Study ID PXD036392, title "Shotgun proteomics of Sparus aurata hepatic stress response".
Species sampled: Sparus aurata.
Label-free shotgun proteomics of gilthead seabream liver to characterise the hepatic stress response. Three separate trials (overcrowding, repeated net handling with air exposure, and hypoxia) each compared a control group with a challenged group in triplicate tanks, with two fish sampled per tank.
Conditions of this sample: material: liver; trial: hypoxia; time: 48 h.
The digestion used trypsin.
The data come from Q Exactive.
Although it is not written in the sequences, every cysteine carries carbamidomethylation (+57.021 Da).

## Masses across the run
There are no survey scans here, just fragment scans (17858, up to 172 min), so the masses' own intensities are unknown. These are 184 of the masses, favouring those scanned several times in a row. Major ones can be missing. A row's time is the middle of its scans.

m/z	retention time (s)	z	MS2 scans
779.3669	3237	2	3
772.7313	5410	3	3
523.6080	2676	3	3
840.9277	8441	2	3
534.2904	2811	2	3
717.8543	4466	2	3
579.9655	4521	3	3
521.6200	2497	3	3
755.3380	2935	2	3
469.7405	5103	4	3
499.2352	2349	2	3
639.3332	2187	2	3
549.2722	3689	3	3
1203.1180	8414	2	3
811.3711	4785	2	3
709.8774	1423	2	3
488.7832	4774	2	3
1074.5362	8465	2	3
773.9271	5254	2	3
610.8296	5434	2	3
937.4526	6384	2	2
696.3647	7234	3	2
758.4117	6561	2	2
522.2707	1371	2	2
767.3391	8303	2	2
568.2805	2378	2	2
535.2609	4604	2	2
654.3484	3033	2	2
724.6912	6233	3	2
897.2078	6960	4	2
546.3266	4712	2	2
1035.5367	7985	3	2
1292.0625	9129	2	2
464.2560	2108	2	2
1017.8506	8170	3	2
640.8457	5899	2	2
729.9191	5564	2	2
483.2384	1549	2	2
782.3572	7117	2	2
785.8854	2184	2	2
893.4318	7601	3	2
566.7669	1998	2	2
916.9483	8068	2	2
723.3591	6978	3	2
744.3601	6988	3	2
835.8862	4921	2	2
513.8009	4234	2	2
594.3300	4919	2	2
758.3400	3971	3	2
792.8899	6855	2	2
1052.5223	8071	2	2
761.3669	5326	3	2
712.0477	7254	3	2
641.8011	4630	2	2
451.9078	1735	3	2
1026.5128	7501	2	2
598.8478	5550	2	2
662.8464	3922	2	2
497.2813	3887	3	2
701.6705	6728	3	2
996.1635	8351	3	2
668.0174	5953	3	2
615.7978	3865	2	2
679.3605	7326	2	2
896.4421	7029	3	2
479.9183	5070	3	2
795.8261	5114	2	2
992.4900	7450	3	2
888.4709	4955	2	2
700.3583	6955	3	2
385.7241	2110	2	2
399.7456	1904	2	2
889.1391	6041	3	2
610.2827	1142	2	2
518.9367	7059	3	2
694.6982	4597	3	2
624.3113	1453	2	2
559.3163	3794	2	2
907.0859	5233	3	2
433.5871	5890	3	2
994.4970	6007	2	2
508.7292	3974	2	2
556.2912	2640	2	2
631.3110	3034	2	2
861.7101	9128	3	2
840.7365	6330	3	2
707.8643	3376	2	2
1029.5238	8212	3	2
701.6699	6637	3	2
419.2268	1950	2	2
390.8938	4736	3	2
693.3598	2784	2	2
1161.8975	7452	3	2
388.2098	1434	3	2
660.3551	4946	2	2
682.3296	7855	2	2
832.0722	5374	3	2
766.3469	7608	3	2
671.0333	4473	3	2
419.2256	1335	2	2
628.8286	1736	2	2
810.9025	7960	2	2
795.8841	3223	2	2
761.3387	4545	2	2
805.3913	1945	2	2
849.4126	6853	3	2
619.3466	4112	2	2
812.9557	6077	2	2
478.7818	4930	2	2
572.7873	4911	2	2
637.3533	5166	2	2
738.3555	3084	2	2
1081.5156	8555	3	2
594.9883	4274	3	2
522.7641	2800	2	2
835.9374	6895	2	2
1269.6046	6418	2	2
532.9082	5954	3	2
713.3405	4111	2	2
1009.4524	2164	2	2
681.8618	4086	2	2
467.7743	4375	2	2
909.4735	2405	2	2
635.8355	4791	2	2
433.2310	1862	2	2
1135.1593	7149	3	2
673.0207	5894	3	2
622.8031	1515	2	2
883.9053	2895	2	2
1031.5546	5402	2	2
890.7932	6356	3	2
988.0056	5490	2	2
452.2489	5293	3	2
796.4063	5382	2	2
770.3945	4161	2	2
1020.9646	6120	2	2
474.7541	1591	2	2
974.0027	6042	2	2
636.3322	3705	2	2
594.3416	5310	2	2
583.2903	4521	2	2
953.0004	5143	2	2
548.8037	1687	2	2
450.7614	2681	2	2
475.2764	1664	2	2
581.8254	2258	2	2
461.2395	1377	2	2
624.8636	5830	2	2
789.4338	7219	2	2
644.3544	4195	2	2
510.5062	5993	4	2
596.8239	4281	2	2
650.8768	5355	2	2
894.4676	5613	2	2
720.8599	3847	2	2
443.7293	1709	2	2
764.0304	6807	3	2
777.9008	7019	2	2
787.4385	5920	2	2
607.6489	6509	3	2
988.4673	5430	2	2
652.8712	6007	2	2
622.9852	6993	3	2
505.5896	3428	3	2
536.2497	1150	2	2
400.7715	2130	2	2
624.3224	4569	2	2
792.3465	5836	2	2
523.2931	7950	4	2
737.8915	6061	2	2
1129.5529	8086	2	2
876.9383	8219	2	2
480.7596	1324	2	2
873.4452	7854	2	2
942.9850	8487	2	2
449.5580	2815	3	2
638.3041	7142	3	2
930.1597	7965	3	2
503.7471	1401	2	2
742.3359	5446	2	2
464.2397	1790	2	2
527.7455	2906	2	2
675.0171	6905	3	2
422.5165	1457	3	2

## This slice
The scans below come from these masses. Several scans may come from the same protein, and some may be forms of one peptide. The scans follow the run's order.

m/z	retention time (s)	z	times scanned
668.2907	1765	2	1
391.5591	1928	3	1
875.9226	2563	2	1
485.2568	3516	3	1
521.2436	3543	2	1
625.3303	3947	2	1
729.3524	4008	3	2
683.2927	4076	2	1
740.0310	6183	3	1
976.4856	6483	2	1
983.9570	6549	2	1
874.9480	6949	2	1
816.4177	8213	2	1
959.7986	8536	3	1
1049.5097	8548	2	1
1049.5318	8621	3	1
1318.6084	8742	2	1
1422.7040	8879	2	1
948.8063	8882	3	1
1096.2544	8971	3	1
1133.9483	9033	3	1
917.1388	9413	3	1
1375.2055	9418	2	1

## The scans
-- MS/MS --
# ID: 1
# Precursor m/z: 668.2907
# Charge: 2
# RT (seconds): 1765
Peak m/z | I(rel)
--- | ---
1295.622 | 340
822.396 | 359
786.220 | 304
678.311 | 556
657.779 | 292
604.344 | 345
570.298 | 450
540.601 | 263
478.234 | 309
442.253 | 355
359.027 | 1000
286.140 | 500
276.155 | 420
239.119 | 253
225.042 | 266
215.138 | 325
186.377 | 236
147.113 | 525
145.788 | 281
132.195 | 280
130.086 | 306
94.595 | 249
Ion assignments: y(1)-NH3 at 130.09 | y(1) at 147.11 | y(2) at 276.16 | b(3) at 286.14 | y(4) at 478.23 | y(6) at 678.31
Sequences that fit:
1. LGDENEAEMAEK	probable, 90%
Source protein: Methylosome subunit pICln (CLNS1A, A0A671UA57)

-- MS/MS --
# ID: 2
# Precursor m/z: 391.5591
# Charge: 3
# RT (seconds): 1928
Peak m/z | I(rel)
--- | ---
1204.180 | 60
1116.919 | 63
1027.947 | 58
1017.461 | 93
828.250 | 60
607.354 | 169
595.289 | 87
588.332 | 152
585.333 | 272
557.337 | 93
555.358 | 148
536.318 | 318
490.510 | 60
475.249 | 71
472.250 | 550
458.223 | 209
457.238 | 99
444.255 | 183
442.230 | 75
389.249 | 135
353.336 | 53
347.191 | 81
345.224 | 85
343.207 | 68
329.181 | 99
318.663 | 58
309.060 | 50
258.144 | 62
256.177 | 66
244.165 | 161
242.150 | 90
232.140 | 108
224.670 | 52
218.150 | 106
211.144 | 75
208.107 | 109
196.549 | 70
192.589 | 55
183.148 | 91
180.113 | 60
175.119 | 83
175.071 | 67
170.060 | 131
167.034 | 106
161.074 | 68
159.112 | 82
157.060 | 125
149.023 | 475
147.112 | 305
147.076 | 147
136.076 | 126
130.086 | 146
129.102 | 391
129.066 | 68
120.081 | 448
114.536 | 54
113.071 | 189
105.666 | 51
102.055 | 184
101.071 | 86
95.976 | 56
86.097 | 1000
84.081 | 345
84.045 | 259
Ion assignments: imm(E-H2O) at 84.05 | imm(K-NH3) at 84.08 | imm(L/I) at 86.10 | imm(Q) at 101.07 | imm(E) at 102.06 | b(2)-NH3++ at 120.08 | y(1)-H2O at 129.10 | y(1)-NH3 at 130.09 | y(1) at 147.11 | y(2) at 218.15 | b(2) at 256.18 | y(3)-H2O at 329.18 | b(3) at 343.21 | y(3) at 347.19 | int. LQEA at 442.23 | a(4) at 444.26 | y(4)-H2O at 457.24 | y(4)-NH3 at 458.22 | b(4) at 472.25 | y(4) at 475.25 | a(5) at 557.34 | b(5) at 585.33 | y(5) at 588.33
Sequences that fit:
1. RVSELLQEAK	secure, 99%
Source protein: Formimidoyltransferase-cyclodeaminase (FTCD, A0A671YZ77)

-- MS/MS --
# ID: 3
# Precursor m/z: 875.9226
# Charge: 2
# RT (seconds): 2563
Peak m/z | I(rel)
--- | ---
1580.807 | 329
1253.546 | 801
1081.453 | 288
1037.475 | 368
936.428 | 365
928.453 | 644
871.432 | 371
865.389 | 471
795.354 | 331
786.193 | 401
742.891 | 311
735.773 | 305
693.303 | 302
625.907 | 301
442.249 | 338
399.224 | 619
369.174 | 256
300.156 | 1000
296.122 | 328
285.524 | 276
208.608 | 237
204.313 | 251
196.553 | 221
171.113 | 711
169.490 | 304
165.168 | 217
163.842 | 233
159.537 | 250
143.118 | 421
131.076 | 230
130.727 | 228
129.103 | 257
Ion assignments: y(1)-H2O at 129.10 | a(2) at 143.12 | b(2) at 171.11 | b(3) at 300.16 | b(4) at 399.22 | y(7) at 693.30 | y(9) at 865.39 | y(10) at 936.43 | y(11) at 1037.48 | y(13) at 1253.55
Sequences that fit:
1. AVEVVSETAATSASDDAK	probable, 90%
Source protein: Neurobeachin (LRBA, A0A671UAJ2)

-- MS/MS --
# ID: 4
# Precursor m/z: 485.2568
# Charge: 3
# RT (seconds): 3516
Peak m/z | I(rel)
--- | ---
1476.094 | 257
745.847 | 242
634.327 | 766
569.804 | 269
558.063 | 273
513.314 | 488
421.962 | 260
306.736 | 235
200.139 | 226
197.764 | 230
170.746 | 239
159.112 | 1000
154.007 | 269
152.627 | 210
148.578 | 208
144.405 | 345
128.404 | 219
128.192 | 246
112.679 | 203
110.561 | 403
Ion assignments: a(2) at 159.11 | y(4) at 513.31 | y(9)++ at 569.80 | y(10)++ at 634.33
Sequences that fit:
1. SVEWARPDLQPR	probable, 90%
Source protein: Ig-like domain-containing protein (LOC115590457, A0A671UTS9)

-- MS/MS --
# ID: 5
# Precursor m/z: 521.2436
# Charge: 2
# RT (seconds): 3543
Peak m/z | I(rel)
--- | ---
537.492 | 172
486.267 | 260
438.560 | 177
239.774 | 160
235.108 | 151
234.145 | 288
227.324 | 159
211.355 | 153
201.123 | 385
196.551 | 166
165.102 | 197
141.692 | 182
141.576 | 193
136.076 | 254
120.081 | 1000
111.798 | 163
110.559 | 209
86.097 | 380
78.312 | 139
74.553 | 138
Ion assignments: nothing assigned
Sequences that fit: unknown

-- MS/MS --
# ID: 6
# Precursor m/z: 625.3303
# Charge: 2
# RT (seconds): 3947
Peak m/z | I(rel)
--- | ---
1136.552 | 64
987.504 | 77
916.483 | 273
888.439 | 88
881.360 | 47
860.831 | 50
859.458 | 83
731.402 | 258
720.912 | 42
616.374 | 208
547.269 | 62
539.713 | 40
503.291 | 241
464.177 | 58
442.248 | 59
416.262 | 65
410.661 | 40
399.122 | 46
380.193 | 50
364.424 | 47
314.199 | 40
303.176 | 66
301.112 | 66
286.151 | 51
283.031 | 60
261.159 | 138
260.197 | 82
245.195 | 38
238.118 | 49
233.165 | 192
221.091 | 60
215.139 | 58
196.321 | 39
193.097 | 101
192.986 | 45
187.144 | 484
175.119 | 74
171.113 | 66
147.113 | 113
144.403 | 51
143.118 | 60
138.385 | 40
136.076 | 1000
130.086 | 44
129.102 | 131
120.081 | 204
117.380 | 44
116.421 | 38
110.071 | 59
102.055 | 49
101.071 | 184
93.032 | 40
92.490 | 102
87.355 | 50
Ion assignments: imm(Q) at 101.07 | imm(Y) at 136.08 | a(2) at 143.12 | b(2) at 171.11 | y(1) at 175.12 | int. GY-CO at 193.10 | int. GY at 221.09 | y(2)-NH3 at 286.15 | int. GQD at 301.11 | y(2) at 303.18 | y(3) at 416.26 | int. YGQD at 464.18 | y(4) at 503.29 | y(5) at 616.37 | y(6) at 731.40 | y(7) at 859.46 | y(8) at 916.48 | y(10) at 1136.55
Sequences that fit:
1. LGYGQDLSLQR	secure, 99%
Source protein: Metalloendopeptidase (LOC115586110, A0A671XG76)

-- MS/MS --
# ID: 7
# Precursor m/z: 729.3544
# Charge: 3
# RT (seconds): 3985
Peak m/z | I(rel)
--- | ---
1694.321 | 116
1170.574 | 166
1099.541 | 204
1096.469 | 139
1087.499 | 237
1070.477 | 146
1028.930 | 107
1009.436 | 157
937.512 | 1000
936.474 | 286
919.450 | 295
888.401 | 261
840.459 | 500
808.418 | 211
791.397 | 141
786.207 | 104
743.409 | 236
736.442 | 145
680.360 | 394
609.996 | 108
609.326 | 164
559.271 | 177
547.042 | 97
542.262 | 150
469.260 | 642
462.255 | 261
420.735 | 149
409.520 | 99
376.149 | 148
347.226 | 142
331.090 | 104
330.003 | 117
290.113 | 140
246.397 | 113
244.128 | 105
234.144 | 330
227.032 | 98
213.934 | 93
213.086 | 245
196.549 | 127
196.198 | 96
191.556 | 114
Ion assignments: y(2) at 234.14 | b(2) at 244.13 | y(3) at 347.23 | y(4) at 462.26 | b(5) at 559.27 | y(5) at 609.33 | y(6) at 680.36 | y(7)-NH3 at 791.40 | y(7) at 808.42 | b(8) at 888.40 | y(8)-NH3 at 919.45 | y(8) at 936.47 | b(10)-NH3 at 1070.48 | b(10) at 1087.50 | y(9) at 1099.54 | y(10) at 1170.57
Sequences that fit:
1. KDTVDNSQQAYQQAFDISK	probable, 90%
Source protein: Tyrosine 3-monooxygenase/tryptophan 5-monooxygenase activation protein beta (YWHAB, A0A671XKB9)

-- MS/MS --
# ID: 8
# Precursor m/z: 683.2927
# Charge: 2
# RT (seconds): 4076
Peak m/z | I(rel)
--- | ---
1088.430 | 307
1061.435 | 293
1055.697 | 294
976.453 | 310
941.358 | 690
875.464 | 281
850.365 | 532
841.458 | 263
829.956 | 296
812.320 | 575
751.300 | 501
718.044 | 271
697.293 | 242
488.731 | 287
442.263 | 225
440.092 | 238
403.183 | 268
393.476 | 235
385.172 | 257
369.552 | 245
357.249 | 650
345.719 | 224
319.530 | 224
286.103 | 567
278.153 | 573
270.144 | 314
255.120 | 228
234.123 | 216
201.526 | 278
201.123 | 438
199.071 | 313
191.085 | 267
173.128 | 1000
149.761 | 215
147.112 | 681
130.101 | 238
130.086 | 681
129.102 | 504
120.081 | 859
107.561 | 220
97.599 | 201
Ion assignments: imm(F) at 120.08 | y(1)-H2O at 129.10 | y(1)-NH3 at 130.09 | y(1) at 147.11 | y(2) at 278.15 | b(5) at 697.29 | b(6) at 812.32 | b(7) at 941.36 | b(8) at 1088.43
Sequences that fit:
1. RFDYDDEFMK	secure, 99%
Source protein: Cytochrome P450, family 2, subfamily X, polypeptide 9 (LOC115586055, A0A671VJ39)

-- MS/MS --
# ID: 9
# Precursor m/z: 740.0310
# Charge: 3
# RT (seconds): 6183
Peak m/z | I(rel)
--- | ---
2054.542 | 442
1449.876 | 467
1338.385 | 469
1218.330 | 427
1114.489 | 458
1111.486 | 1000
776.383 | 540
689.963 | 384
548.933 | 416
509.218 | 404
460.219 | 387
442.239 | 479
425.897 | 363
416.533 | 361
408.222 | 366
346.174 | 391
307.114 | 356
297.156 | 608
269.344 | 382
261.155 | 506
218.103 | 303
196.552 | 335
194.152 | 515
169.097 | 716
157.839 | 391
Ion assignments: b(2) at 169.10 | y(3) at 261.16 | b(3) at 297.16 | y(4) at 408.22 | b(4) at 460.22 | y(10) at 1111.49
Sequences that fit:
1. PAQYIAVHINPDQTMMFGGK	probable, 90%
Source protein: Macrophage migration inhibitory factor (MIF, A0A671UYP2)

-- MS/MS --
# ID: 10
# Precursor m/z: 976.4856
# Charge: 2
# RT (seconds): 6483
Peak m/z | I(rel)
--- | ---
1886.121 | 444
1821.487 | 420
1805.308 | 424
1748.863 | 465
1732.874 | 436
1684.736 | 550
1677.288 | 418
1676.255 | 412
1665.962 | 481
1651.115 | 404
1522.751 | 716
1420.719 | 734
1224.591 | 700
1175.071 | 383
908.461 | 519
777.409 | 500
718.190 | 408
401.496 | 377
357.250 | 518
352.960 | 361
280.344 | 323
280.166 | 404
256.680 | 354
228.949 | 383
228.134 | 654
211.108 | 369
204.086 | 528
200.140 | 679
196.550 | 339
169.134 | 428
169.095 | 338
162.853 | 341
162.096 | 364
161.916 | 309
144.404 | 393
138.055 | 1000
Ion assignments: nothing assigned
Sequences that fit: unidentified

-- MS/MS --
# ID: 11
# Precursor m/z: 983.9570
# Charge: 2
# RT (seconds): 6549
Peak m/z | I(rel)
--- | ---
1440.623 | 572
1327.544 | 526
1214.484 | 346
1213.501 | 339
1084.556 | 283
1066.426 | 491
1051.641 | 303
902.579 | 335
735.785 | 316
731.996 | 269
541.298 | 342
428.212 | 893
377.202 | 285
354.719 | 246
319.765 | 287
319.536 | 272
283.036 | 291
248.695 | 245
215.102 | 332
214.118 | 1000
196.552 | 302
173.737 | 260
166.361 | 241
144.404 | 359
Ion assignments: b(2) at 214.12 | int. VD at 215.10 | y(3) at 377.20 | b(4) at 428.21 | y(9) at 1066.43 | y(10) at 1213.50 | y(11) at 1327.54 | y(12) at 1440.62
Sequences that fit:
1. VNVDVINFGEEEMNTEK	probable, 90%
Source protein: 26S proteasome non-ATPase regulatory subunit 4 (PSMD4, A0A2R2YUM6)

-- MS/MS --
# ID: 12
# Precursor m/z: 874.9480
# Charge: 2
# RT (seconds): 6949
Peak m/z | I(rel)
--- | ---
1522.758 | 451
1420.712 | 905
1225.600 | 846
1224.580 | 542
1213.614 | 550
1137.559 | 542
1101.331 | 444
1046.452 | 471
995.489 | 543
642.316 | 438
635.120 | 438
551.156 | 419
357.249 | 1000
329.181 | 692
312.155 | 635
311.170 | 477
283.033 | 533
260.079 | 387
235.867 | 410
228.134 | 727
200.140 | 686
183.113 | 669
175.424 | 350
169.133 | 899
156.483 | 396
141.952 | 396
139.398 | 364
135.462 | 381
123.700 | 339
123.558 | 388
Ion assignments: a(2) at 200.14 | b(2) at 228.13 | b(3)-H2O at 311.17 | b(3)-NH3 at 312.16 | b(3) at 329.18 | y(3) at 357.25 | y(9) at 995.49 | y(11) at 1137.56 | y(12) at 1224.58 | y(14) at 1420.71
Sequences that fit:
1. QVTPVSAASMSAFDPLK	probable, 90%
Source protein: Trafficking from ER to golgi regulator (TFG, A0A671V126)

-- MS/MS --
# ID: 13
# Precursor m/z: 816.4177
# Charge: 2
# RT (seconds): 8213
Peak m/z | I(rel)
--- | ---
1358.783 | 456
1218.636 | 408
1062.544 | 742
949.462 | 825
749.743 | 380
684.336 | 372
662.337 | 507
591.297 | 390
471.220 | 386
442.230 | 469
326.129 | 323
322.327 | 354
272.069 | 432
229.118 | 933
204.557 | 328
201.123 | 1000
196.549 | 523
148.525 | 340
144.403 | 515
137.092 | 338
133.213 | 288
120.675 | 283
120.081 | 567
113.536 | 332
Ion assignments: a(2) at 201.12 | b(2) at 229.12 | b(5) at 471.22 | y(5) at 591.30 | y(6) at 662.34 | y(8) at 949.46 | y(9) at 1062.54 | y(11) at 1218.64
Sequences that fit:
1. DLANGVLTWAEVESK	secure, 99%
Source protein: Glycine--tRNA ligase (GARS1, A0A671WF47)

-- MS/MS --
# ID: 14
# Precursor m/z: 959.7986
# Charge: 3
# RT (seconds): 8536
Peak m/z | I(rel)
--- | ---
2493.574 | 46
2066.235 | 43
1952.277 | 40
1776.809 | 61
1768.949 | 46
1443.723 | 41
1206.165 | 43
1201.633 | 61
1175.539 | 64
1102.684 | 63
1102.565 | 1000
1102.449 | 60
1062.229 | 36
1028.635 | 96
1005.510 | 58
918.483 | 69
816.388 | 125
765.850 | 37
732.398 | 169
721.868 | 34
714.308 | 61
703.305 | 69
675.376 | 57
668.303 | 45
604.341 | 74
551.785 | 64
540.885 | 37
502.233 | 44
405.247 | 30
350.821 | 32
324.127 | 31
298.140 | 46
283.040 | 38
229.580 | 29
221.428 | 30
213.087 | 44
Ion assignments: int. PD at 213.09 | int. PAE at 298.14 | y(11)++ at 551.79 | y(6) at 604.34 | y(7) at 675.38 | y(8) at 732.40 | b(7) at 816.39 | y(9) at 918.48 | y(10) at 1005.51 | y(11) at 1102.57 | b(10) at 1175.54 | y(12) at 1201.63
Sequences that fit:
1. LKSDDWAPDFGPAEFVPSWGATVTGAR	probable, 90%
Source protein: Formimidoyltransferase-cyclodeaminase (FTCD, A0A671YZ77)

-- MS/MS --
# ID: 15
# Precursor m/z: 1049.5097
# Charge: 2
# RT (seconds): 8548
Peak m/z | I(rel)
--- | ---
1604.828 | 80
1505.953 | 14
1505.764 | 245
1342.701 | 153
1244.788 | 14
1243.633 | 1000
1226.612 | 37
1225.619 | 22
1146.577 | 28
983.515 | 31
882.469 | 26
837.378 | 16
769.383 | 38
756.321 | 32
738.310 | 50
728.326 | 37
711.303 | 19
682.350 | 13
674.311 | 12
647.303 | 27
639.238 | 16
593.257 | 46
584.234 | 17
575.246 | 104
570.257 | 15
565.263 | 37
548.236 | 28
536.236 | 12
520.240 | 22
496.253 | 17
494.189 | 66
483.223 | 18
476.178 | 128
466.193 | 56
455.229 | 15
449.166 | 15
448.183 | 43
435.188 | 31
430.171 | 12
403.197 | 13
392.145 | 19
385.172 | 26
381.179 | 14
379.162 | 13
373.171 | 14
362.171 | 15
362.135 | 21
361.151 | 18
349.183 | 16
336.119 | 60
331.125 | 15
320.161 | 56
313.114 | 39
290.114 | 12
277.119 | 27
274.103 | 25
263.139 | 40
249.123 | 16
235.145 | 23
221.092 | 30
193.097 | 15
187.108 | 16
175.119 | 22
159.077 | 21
Ion assignments: b(2) at 159.08 | y(1) at 175.12 | int. SV at 187.11 | int. GY-CO at 193.10 | int. GY at 221.09 | int. YV-CO at 235.15 | int. YV at 263.14 | b(3) at 274.10 | b(4)-H2O at 313.11 | int. GYV at 320.16 | b(4) at 331.13 | int. DGY at 336.12 | y(3) at 349.18 | int. PYT at 362.17 | int. DGYV at 435.19 | a(5) at 466.19 | b(5)-H2O at 476.18 | int. GYVY at 483.22 | b(5) at 494.19 | y(4) at 496.25 | a(6) at 565.26 | b(6)-H2O at 575.25 | b(6) at 593.26 | y(6) at 682.35 | a(7) at 728.33 | b(7)-H2O at 738.31 | b(7) at 756.32 | y(7) at 769.38 | b(8)-H2O at 837.38 | y(8) at 882.47 | y(9) at 983.52 | y(10) at 1146.58 | y(11)-H2O at 1225.62 | y(11)-NH3 at 1226.61 | y(11) at 1243.63 | y(12) at 1342.70 | y(13) at 1505.76 | y(14) at 1604.83
Sequences that fit:
1. SADGYVYVPYTLSSVFSSR	secure, 99%
Source protein: Metalloendopeptidase (LOC115586110, A0A671XG76)

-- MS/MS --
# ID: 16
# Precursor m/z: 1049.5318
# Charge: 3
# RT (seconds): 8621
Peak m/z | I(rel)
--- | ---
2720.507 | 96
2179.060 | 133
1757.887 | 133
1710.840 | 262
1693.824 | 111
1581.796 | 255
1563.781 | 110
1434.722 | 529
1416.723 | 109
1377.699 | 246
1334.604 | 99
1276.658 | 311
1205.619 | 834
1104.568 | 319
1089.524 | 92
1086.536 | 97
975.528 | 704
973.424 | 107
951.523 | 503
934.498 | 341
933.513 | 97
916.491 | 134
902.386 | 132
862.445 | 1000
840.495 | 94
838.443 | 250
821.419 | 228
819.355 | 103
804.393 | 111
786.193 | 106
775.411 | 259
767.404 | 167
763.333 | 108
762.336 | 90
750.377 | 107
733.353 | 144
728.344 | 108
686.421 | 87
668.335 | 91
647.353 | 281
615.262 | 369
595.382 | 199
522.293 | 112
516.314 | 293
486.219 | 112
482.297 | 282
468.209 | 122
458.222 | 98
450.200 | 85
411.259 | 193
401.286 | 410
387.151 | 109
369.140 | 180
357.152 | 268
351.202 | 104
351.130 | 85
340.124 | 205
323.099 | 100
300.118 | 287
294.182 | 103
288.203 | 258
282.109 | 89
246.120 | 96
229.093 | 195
Ion assignments: b(2) at 229.09 | int. PDS-H2O at 282.11 | y(2) at 288.20 | int. PDS at 300.12 | b(3)-NH3 at 340.12 | b(3) at 357.15 | int. PDSS at 387.15 | y(3) at 401.29 | int. PTLV at 411.26 | int. EISQ at 458.22 | int. PTLVA at 482.30 | int. PDSSV at 486.22 | y(4) at 516.31 | int. PTLVAI at 595.38 | int. PDSSVE at 615.26 | y(5) at 647.35 | b(6) at 668.34 | b(7)-NH3 at 750.38 | b(7) at 767.40 | y(6) at 775.41 | b(8)-NH3 at 821.42 | b(8) at 838.44 | y(7) at 862.45 | b(9)-H2O at 933.51 | b(9)-NH3 at 934.50 | b(9) at 951.52 | y(8) at 975.53 | y(20)-H2O++ at 1089.52 | y(9) at 1104.57 | y(10) at 1205.62 | y(11) at 1276.66 | y(12) at 1377.70 | y(13)-H2O at 1416.72 | y(13) at 1434.72 | y(14)-H2O at 1563.78 | y(14) at 1581.80 | y(15)-NH3 at 1693.82 | y(15) at 1710.84
Sequences that fit:
1. NNQPTLVAIPDSSVEFGTATEISQMDIIR	secure, 99%
Source protein: Metalloendopeptidase (LOC115586110, A0A671XG76)

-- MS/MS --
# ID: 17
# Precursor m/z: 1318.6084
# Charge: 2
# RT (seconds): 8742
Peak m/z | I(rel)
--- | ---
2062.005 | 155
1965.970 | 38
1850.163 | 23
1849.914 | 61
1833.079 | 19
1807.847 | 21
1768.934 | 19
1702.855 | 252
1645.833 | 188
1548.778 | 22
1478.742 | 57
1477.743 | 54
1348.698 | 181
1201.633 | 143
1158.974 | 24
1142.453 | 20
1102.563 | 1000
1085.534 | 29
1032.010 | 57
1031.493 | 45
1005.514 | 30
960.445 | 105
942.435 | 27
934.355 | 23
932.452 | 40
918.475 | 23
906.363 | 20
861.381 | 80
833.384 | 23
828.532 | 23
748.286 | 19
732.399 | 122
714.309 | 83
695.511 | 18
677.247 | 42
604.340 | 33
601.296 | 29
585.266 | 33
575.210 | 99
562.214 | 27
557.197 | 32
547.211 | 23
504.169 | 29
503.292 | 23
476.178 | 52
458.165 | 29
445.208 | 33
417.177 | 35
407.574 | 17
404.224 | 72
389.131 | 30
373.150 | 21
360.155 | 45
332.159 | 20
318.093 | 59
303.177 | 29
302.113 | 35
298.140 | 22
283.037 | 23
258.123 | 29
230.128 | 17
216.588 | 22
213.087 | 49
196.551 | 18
Compared with scan 14, this peptide measures about 241.17 Da lighter. Recurring here: scan 14's y(6), y(8), y(9), y(10), y(11) and y(12). Moved by the same mass: scan 14's b(7) to 575.21 (b(5) here), b(10) to 934.36 (b(8) here).
Ion assignments: int. PD at 213.09 | int. WA-CO at 230.13 | int. WA at 258.12 | int. PAE at 298.14 | int. DW at 302.11 | y(3) at 303.18 | b(3) at 318.09 | int. PDF at 360.16 | int. DWA at 373.15 | y(4) at 404.22 | int. PDFG at 417.18 | int. PAEF at 445.21 | a(4) at 476.18 | y(5) at 503.29 | b(4) at 504.17 | a(5) at 547.21 | b(5)-H2O at 557.20 | b(5) at 575.21 | int. PDFGPA at 585.27 | y(6) at 604.34 | y(8) at 732.40 | a(8) at 906.36 | y(9) at 918.48 | b(8) at 934.36 | y(10) at 1005.51 | y(11)-NH3 at 1085.53 | y(11) at 1102.56 | y(12) at 1201.63 | y(13) at 1348.70 | y(14) at 1477.74 | y(14) iso1 at 1478.74 | y(15) at 1548.78 | y(16) at 1645.83 | y(17) at 1702.86 | y(18) at 1849.91 | y(20) at 2062.01
Sequences that fit:
1. SDDWAPDFGPAEFVPSWGATVTGAR	secure, 99%
Source protein: Formimidoyltransferase-cyclodeaminase (FTCD, A0A671YZ77)

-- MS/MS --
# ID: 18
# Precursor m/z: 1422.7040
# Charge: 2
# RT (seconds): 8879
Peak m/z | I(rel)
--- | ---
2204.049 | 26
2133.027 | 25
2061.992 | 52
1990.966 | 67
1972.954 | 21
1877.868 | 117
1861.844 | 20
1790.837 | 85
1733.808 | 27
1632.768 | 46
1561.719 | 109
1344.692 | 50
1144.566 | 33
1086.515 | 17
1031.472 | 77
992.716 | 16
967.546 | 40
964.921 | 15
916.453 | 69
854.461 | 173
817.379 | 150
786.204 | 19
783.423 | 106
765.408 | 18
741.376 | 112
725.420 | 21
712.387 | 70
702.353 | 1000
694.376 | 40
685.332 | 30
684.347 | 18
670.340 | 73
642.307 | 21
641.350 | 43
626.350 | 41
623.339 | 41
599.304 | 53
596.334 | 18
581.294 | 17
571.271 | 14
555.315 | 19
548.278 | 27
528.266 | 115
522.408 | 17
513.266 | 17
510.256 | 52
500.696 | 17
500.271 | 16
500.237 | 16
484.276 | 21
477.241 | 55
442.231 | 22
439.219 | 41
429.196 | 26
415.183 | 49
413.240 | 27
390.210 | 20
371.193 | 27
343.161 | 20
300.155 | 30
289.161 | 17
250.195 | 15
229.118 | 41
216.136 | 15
Ion assignments: b(2) at 229.12 | y(2) at 289.16 | int. IDA at 300.16 | int. DAIA at 371.19 | y(3) at 390.21 | int. IDAI at 413.24 | b(4)-H2O at 439.22 | y(4) at 477.24 | a(5) at 500.27 | b(5)-H2O at 510.26 | b(5) at 528.27 | y(5) at 548.28 | b(6)-H2O at 623.34 | b(6) at 641.35 | y(7)-H2O at 684.35 | y(7)-NH3 at 685.33 | b(7)-H2O at 694.38 | y(7) at 702.35 | b(7) at 712.39 | b(8)-H2O at 765.41 | b(8) at 783.42 | y(8) at 817.38 | b(9) at 854.46 | y(9) at 916.45 | b(10) at 967.55 | y(10) at 1031.47 | y(11) at 1144.57 | y(15) at 1561.72 | y(16) at 1632.77 | y(17) at 1733.81 | y(18) at 1790.84 | y(19) at 1877.87 | y(20)-H2O at 1972.95 | y(20) at 1990.97 | y(21) at 2061.99 | y(22) at 2133.03 | y(23) at 2204.05
Sequences that fit:
1. EVIDAIAAAISGTAGCSLLDVDPGASTNR	secure, 99%
Source protein: Formimidoyltransferase-cyclodeaminase (FTCD, A0A671YZ77)

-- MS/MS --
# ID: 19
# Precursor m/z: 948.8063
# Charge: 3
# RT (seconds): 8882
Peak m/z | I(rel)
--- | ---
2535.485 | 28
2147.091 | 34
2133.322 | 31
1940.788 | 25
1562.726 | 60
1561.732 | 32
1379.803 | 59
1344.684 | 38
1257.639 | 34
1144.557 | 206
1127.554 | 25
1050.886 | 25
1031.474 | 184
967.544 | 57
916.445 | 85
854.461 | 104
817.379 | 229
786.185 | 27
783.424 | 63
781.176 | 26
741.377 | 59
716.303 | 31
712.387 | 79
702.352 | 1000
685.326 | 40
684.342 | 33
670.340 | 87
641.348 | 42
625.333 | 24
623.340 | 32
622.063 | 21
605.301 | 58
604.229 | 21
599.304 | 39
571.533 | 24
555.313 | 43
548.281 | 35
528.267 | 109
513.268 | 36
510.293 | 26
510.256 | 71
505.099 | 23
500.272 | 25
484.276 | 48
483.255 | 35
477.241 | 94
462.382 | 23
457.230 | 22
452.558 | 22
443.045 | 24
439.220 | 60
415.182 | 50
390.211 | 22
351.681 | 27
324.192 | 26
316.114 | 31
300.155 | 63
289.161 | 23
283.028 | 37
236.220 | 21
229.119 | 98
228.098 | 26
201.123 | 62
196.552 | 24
The same neutral mass as scan 18, in a different charge state and at about the same time. The peaks in common include scan 18's y(4), y(5), y(7), y(8), y(9), y(10), y(11) and y(15).
Ion assignments: a(2) at 201.12 | b(2) at 229.12 | y(2) at 289.16 | int. IDA at 300.16 | b(3)-H2O at 324.19 | y(7)++ at 351.68 | y(3) at 390.21 | b(4)-H2O at 439.22 | b(4) at 457.23 | y(4) at 477.24 | a(5) at 500.27 | b(5)-H2O at 510.26 | b(5) at 528.27 | y(5) at 548.28 | y(6) at 605.30 | b(6)-H2O at 623.34 | b(6) at 641.35 | y(7)-H2O at 684.34 | y(7)-NH3 at 685.33 | y(7) at 702.35 | b(7) at 712.39 | b(8) at 783.42 | y(8) at 817.38 | b(9) at 854.46 | y(9) at 916.45 | b(10) at 967.54 | y(10) at 1031.47 | y(11) at 1144.56 | y(12) at 1257.64 | y(13) at 1344.68 | y(15) at 1561.73 | y(15) iso1 at 1562.73
Sequences that fit:
1. EVIDAIAAAISGTAGCSLLDVDPGASTNR	secure, 99%
Source protein: Formimidoyltransferase-cyclodeaminase (FTCD, A0A671YZ77)

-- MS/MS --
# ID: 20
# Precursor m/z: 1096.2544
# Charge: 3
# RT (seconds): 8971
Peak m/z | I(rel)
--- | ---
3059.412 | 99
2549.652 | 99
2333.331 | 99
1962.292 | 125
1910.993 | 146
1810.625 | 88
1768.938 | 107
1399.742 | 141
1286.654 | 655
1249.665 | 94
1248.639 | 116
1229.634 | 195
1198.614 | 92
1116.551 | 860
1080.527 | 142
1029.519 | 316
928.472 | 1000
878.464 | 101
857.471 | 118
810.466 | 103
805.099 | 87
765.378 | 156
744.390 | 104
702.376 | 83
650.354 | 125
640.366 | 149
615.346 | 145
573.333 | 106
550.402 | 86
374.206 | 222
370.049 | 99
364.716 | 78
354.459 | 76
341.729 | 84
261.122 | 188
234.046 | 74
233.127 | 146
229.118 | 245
Ion assignments: b(2) at 229.12 | int. YP-CO at 233.13 | int. YP at 261.12 | int. IYP at 374.21 | y(5) at 573.33 | int. PYLIQ at 615.35 | y(6) at 702.38 | int. PYLIQE at 744.39 | b(6) at 765.38 | b(7) at 878.46 | y(8) at 928.47 | y(9) at 1029.52 | y(10) at 1116.55 | y(11) at 1229.63 | b(10) at 1248.64 | y(12) at 1286.65 | y(13) at 1399.74 | y(18) at 1910.99
Sequences that fit:
1. DIYPYLIQELKPTLAELGISTPEELGIDR	probable, 90%
Source protein: Cytochrome c oxidase subunit 5A, mitochondrial (LOC115579772, A0A671XY11)

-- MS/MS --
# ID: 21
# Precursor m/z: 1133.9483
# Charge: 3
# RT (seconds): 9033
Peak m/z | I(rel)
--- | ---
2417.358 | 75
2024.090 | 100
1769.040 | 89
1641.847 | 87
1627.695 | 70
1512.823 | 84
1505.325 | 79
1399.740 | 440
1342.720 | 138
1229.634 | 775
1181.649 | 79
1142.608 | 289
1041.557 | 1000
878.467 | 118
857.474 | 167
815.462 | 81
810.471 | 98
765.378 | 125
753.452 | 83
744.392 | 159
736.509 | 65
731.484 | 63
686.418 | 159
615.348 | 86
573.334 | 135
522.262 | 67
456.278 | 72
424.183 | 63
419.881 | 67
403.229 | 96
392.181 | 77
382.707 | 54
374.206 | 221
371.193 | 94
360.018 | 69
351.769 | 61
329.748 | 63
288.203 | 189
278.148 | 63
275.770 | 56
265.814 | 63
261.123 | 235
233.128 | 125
Relative to scan 20, this peptide measures about 113.08 Da heavier. The peaks in common include scan 20's b(6) and b(7). Moved by the same mass: that scan's y(5) to 686.42 (y(6) here), y(6) to 815.46 (y(7) here), y(8) to 1041.56 (y(9) here), y(9) to 1142.61 (y(10) here), y(10) to 1229.63 (y(11) here).
Ion assignments: int. YP-CO at 233.13 | int. YP at 261.12 | y(2) at 288.20 | int. IQE at 371.19 | int. IYP at 374.21 | b(3) at 392.18 | y(3) at 403.23 | int. YPY at 424.18 | y(5) at 573.33 | int. PYLIQ at 615.35 | y(6) at 686.42 | int. PYLIQE at 744.39 | b(6) at 765.38 | y(7) at 815.46 | b(7) at 878.47 | y(9) at 1041.56 | y(10) at 1142.61 | y(11) at 1229.63 | y(12) at 1342.72 | y(13) at 1399.74 | y(14) at 1512.82 | y(19) at 2024.09
Sequences that fit:
1. DIYPYLIQELKPTLAELGISTPEELGIDRL	secure, 99%
Source protein: Cytochrome c oxidase subunit 5A, mitochondrial (LOC115579772, A0A671XY11)

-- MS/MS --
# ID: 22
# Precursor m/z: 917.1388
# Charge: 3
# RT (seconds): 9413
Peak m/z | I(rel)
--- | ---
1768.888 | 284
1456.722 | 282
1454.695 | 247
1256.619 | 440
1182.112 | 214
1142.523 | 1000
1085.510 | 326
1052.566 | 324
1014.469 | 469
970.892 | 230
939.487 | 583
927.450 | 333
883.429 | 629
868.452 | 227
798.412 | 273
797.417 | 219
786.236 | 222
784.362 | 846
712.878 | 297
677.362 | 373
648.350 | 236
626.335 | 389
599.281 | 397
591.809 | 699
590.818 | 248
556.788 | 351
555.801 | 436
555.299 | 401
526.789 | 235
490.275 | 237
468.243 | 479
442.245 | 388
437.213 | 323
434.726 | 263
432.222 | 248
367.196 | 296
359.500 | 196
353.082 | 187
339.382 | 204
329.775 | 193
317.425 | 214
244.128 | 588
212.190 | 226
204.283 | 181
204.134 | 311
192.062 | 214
Ion assignments: y(2) at 204.13 | b(3) at 244.13 | y(3) at 367.20 | b(6)-H2O at 437.21 | y(4) at 468.24 | b(8) at 599.28 | y(7) at 784.36 | y(8) at 883.43 | b(12) at 927.45 | y(9) at 1014.47 | y(10) at 1085.51 | y(11) at 1142.52 | y(15) at 1454.70
Sequences that fit:
1. TAAPGGGSVSAAIAALGAALGAMVGQMTYGK	probable, 90%
Source protein: Formimidoyltransferase-cyclodeaminase (FTCD, A0A671YZ77)

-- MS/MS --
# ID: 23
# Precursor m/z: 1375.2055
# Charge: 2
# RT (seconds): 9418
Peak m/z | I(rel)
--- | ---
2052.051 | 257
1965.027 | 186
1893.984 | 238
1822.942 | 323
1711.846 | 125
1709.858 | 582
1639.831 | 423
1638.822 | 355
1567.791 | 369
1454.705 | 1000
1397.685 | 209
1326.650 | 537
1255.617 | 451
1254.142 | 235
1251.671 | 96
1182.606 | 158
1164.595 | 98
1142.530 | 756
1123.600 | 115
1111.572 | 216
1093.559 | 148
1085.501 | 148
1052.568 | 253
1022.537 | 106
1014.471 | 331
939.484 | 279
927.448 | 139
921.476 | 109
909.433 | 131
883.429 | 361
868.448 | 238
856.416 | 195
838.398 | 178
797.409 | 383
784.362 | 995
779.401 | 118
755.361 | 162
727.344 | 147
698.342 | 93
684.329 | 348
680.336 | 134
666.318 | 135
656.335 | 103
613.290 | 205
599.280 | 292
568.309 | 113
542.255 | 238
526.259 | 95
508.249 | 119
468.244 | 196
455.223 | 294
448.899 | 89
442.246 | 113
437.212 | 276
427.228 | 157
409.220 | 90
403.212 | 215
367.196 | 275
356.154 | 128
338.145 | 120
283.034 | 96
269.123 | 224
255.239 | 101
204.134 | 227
Same neutral mass as scan 22, in a different charge state and at about the same time. The peaks in common include that scan's y(3), y(4), y(7), y(8), y(9), y(10), y(11) and y(15).
Ion assignments: y(2) at 204.13 | int. PGGG at 269.12 | int. PGGGS at 356.15 | y(3) at 367.20 | a(6) at 427.23 | b(6)-H2O at 437.21 | b(6) at 455.22 | y(4) at 468.24 | b(8) at 599.28 | b(9)-H2O at 680.34 | b(9) at 698.34 | y(6) at 727.34 | y(7) at 784.36 | b(11)-H2O at 838.40 | b(11) at 856.42 | y(8) at 883.43 | b(12)-H2O at 909.43 | b(12) at 927.45 | y(9) at 1014.47 | y(10) at 1085.50 | b(14)-H2O at 1093.56 | b(14) at 1111.57 | y(11) at 1142.53 | b(15)-H2O at 1164.60 | b(15) at 1182.61 | y(12) at 1255.62 | y(13) at 1326.65 | y(14) at 1397.69 | y(15) at 1454.71 | y(16) at 1567.79 | y(17) at 1638.82 | y(17) iso1 at 1639.83 | y(18) at 1709.86 | y(19) at 1822.94 | y(20) at 1893.98 | y(21) at 1965.03 | y(22) at 2052.05
Sequences that fit:
1. TAAPGGGSVSAAIAALGAALGAMVGQMTYGK	secure, 99%
Source protein: Formimidoyltransferase-cyclodeaminase (FTCD, A0A671YZ77)

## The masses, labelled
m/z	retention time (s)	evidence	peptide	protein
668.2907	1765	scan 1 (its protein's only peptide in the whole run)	LGDENEAEMAEK	CLNS1A (rests on one peptide)
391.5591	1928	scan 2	RVSELLQEAK	FTCD
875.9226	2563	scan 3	AVEVVSETAATSASDDAK	LRBA
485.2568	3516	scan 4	SVEWARPDLQPR	Ig-like domain-containing protein (A0A671UTS9)
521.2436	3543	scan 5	unknown	-
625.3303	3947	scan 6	LGYGQDLSLQR	Metalloendopeptidase (A0A671XG76)
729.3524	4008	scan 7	KDTVDNSQQAYQQAFDISK	YWHAB
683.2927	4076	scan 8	RFDYDDEFMK	Cytochrome P450, family 2, subfamily X, polypeptide 9 (A0A671VJ39)
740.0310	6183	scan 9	PAQYIAVHINPDQTMMFGGK	MIF
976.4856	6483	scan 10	unknown	-
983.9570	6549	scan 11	VNVDVINFGEEEMNTEK	PSMD4
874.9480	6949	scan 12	QVTPVSAASMSAFDPLK	TFG
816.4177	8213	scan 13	DLANGVLTWAEVESK	GARS1
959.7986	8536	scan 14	LKSDDWAPDFGPAEFVPSWGATVTGAR	FTCD
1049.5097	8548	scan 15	SADGYVYVPYTLSSVFSSR	Metalloendopeptidase (A0A671XG76)
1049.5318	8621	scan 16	NNQPTLVAIPDSSVEFGTATEISQMDIIR	Metalloendopeptidase (A0A671XG76)
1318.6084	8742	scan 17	SDDWAPDFGPAEFVPSWGATVTGAR	FTCD
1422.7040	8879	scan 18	EVIDAIAAAISGTAGCSLLDVDPGASTNR	FTCD
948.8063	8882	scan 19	EVIDAIAAAISGTAGCSLLDVDPGASTNR	FTCD
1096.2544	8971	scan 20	DIYPYLIQELKPTLAELGISTPEELGIDR	Cytochrome c oxidase subunit 5A, mitochondrial (A0A671XY11)
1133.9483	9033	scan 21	DIYPYLIQELKPTLAELGISTPEELGIDRL	Cytochrome c oxidase subunit 5A, mitochondrial (A0A671XY11)
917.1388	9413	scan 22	TAAPGGGSVSAAIAALGAALGAMVGQMTYGK	FTCD
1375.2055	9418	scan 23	TAAPGGGSVSAAIAALGAALGAMVGQMTYGK	FTCD

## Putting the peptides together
- Scans 2, 14, 17, 18, 19, 22 and 23: 5 peptides of Formimidoyltransferase-cyclodeaminase (FTCD, A0A671YZ77). These scans cover residues 18-46, 153-179, 350-380 and 516-525 of its 539 residues.
- Scans 6, 15 and 16: 3 peptides of Metalloendopeptidase (LOC115586110, A0A671XG76). These scans cover residues 73-91, 136-146 and 221-249 of its 256 residues.
- Scans 20 and 21: 2 peptides of Cytochrome c oxidase subunit 5A, mitochondrial (LOC115579772, A0A671XY11). These scans cover residues 119-148 of its 148 residues.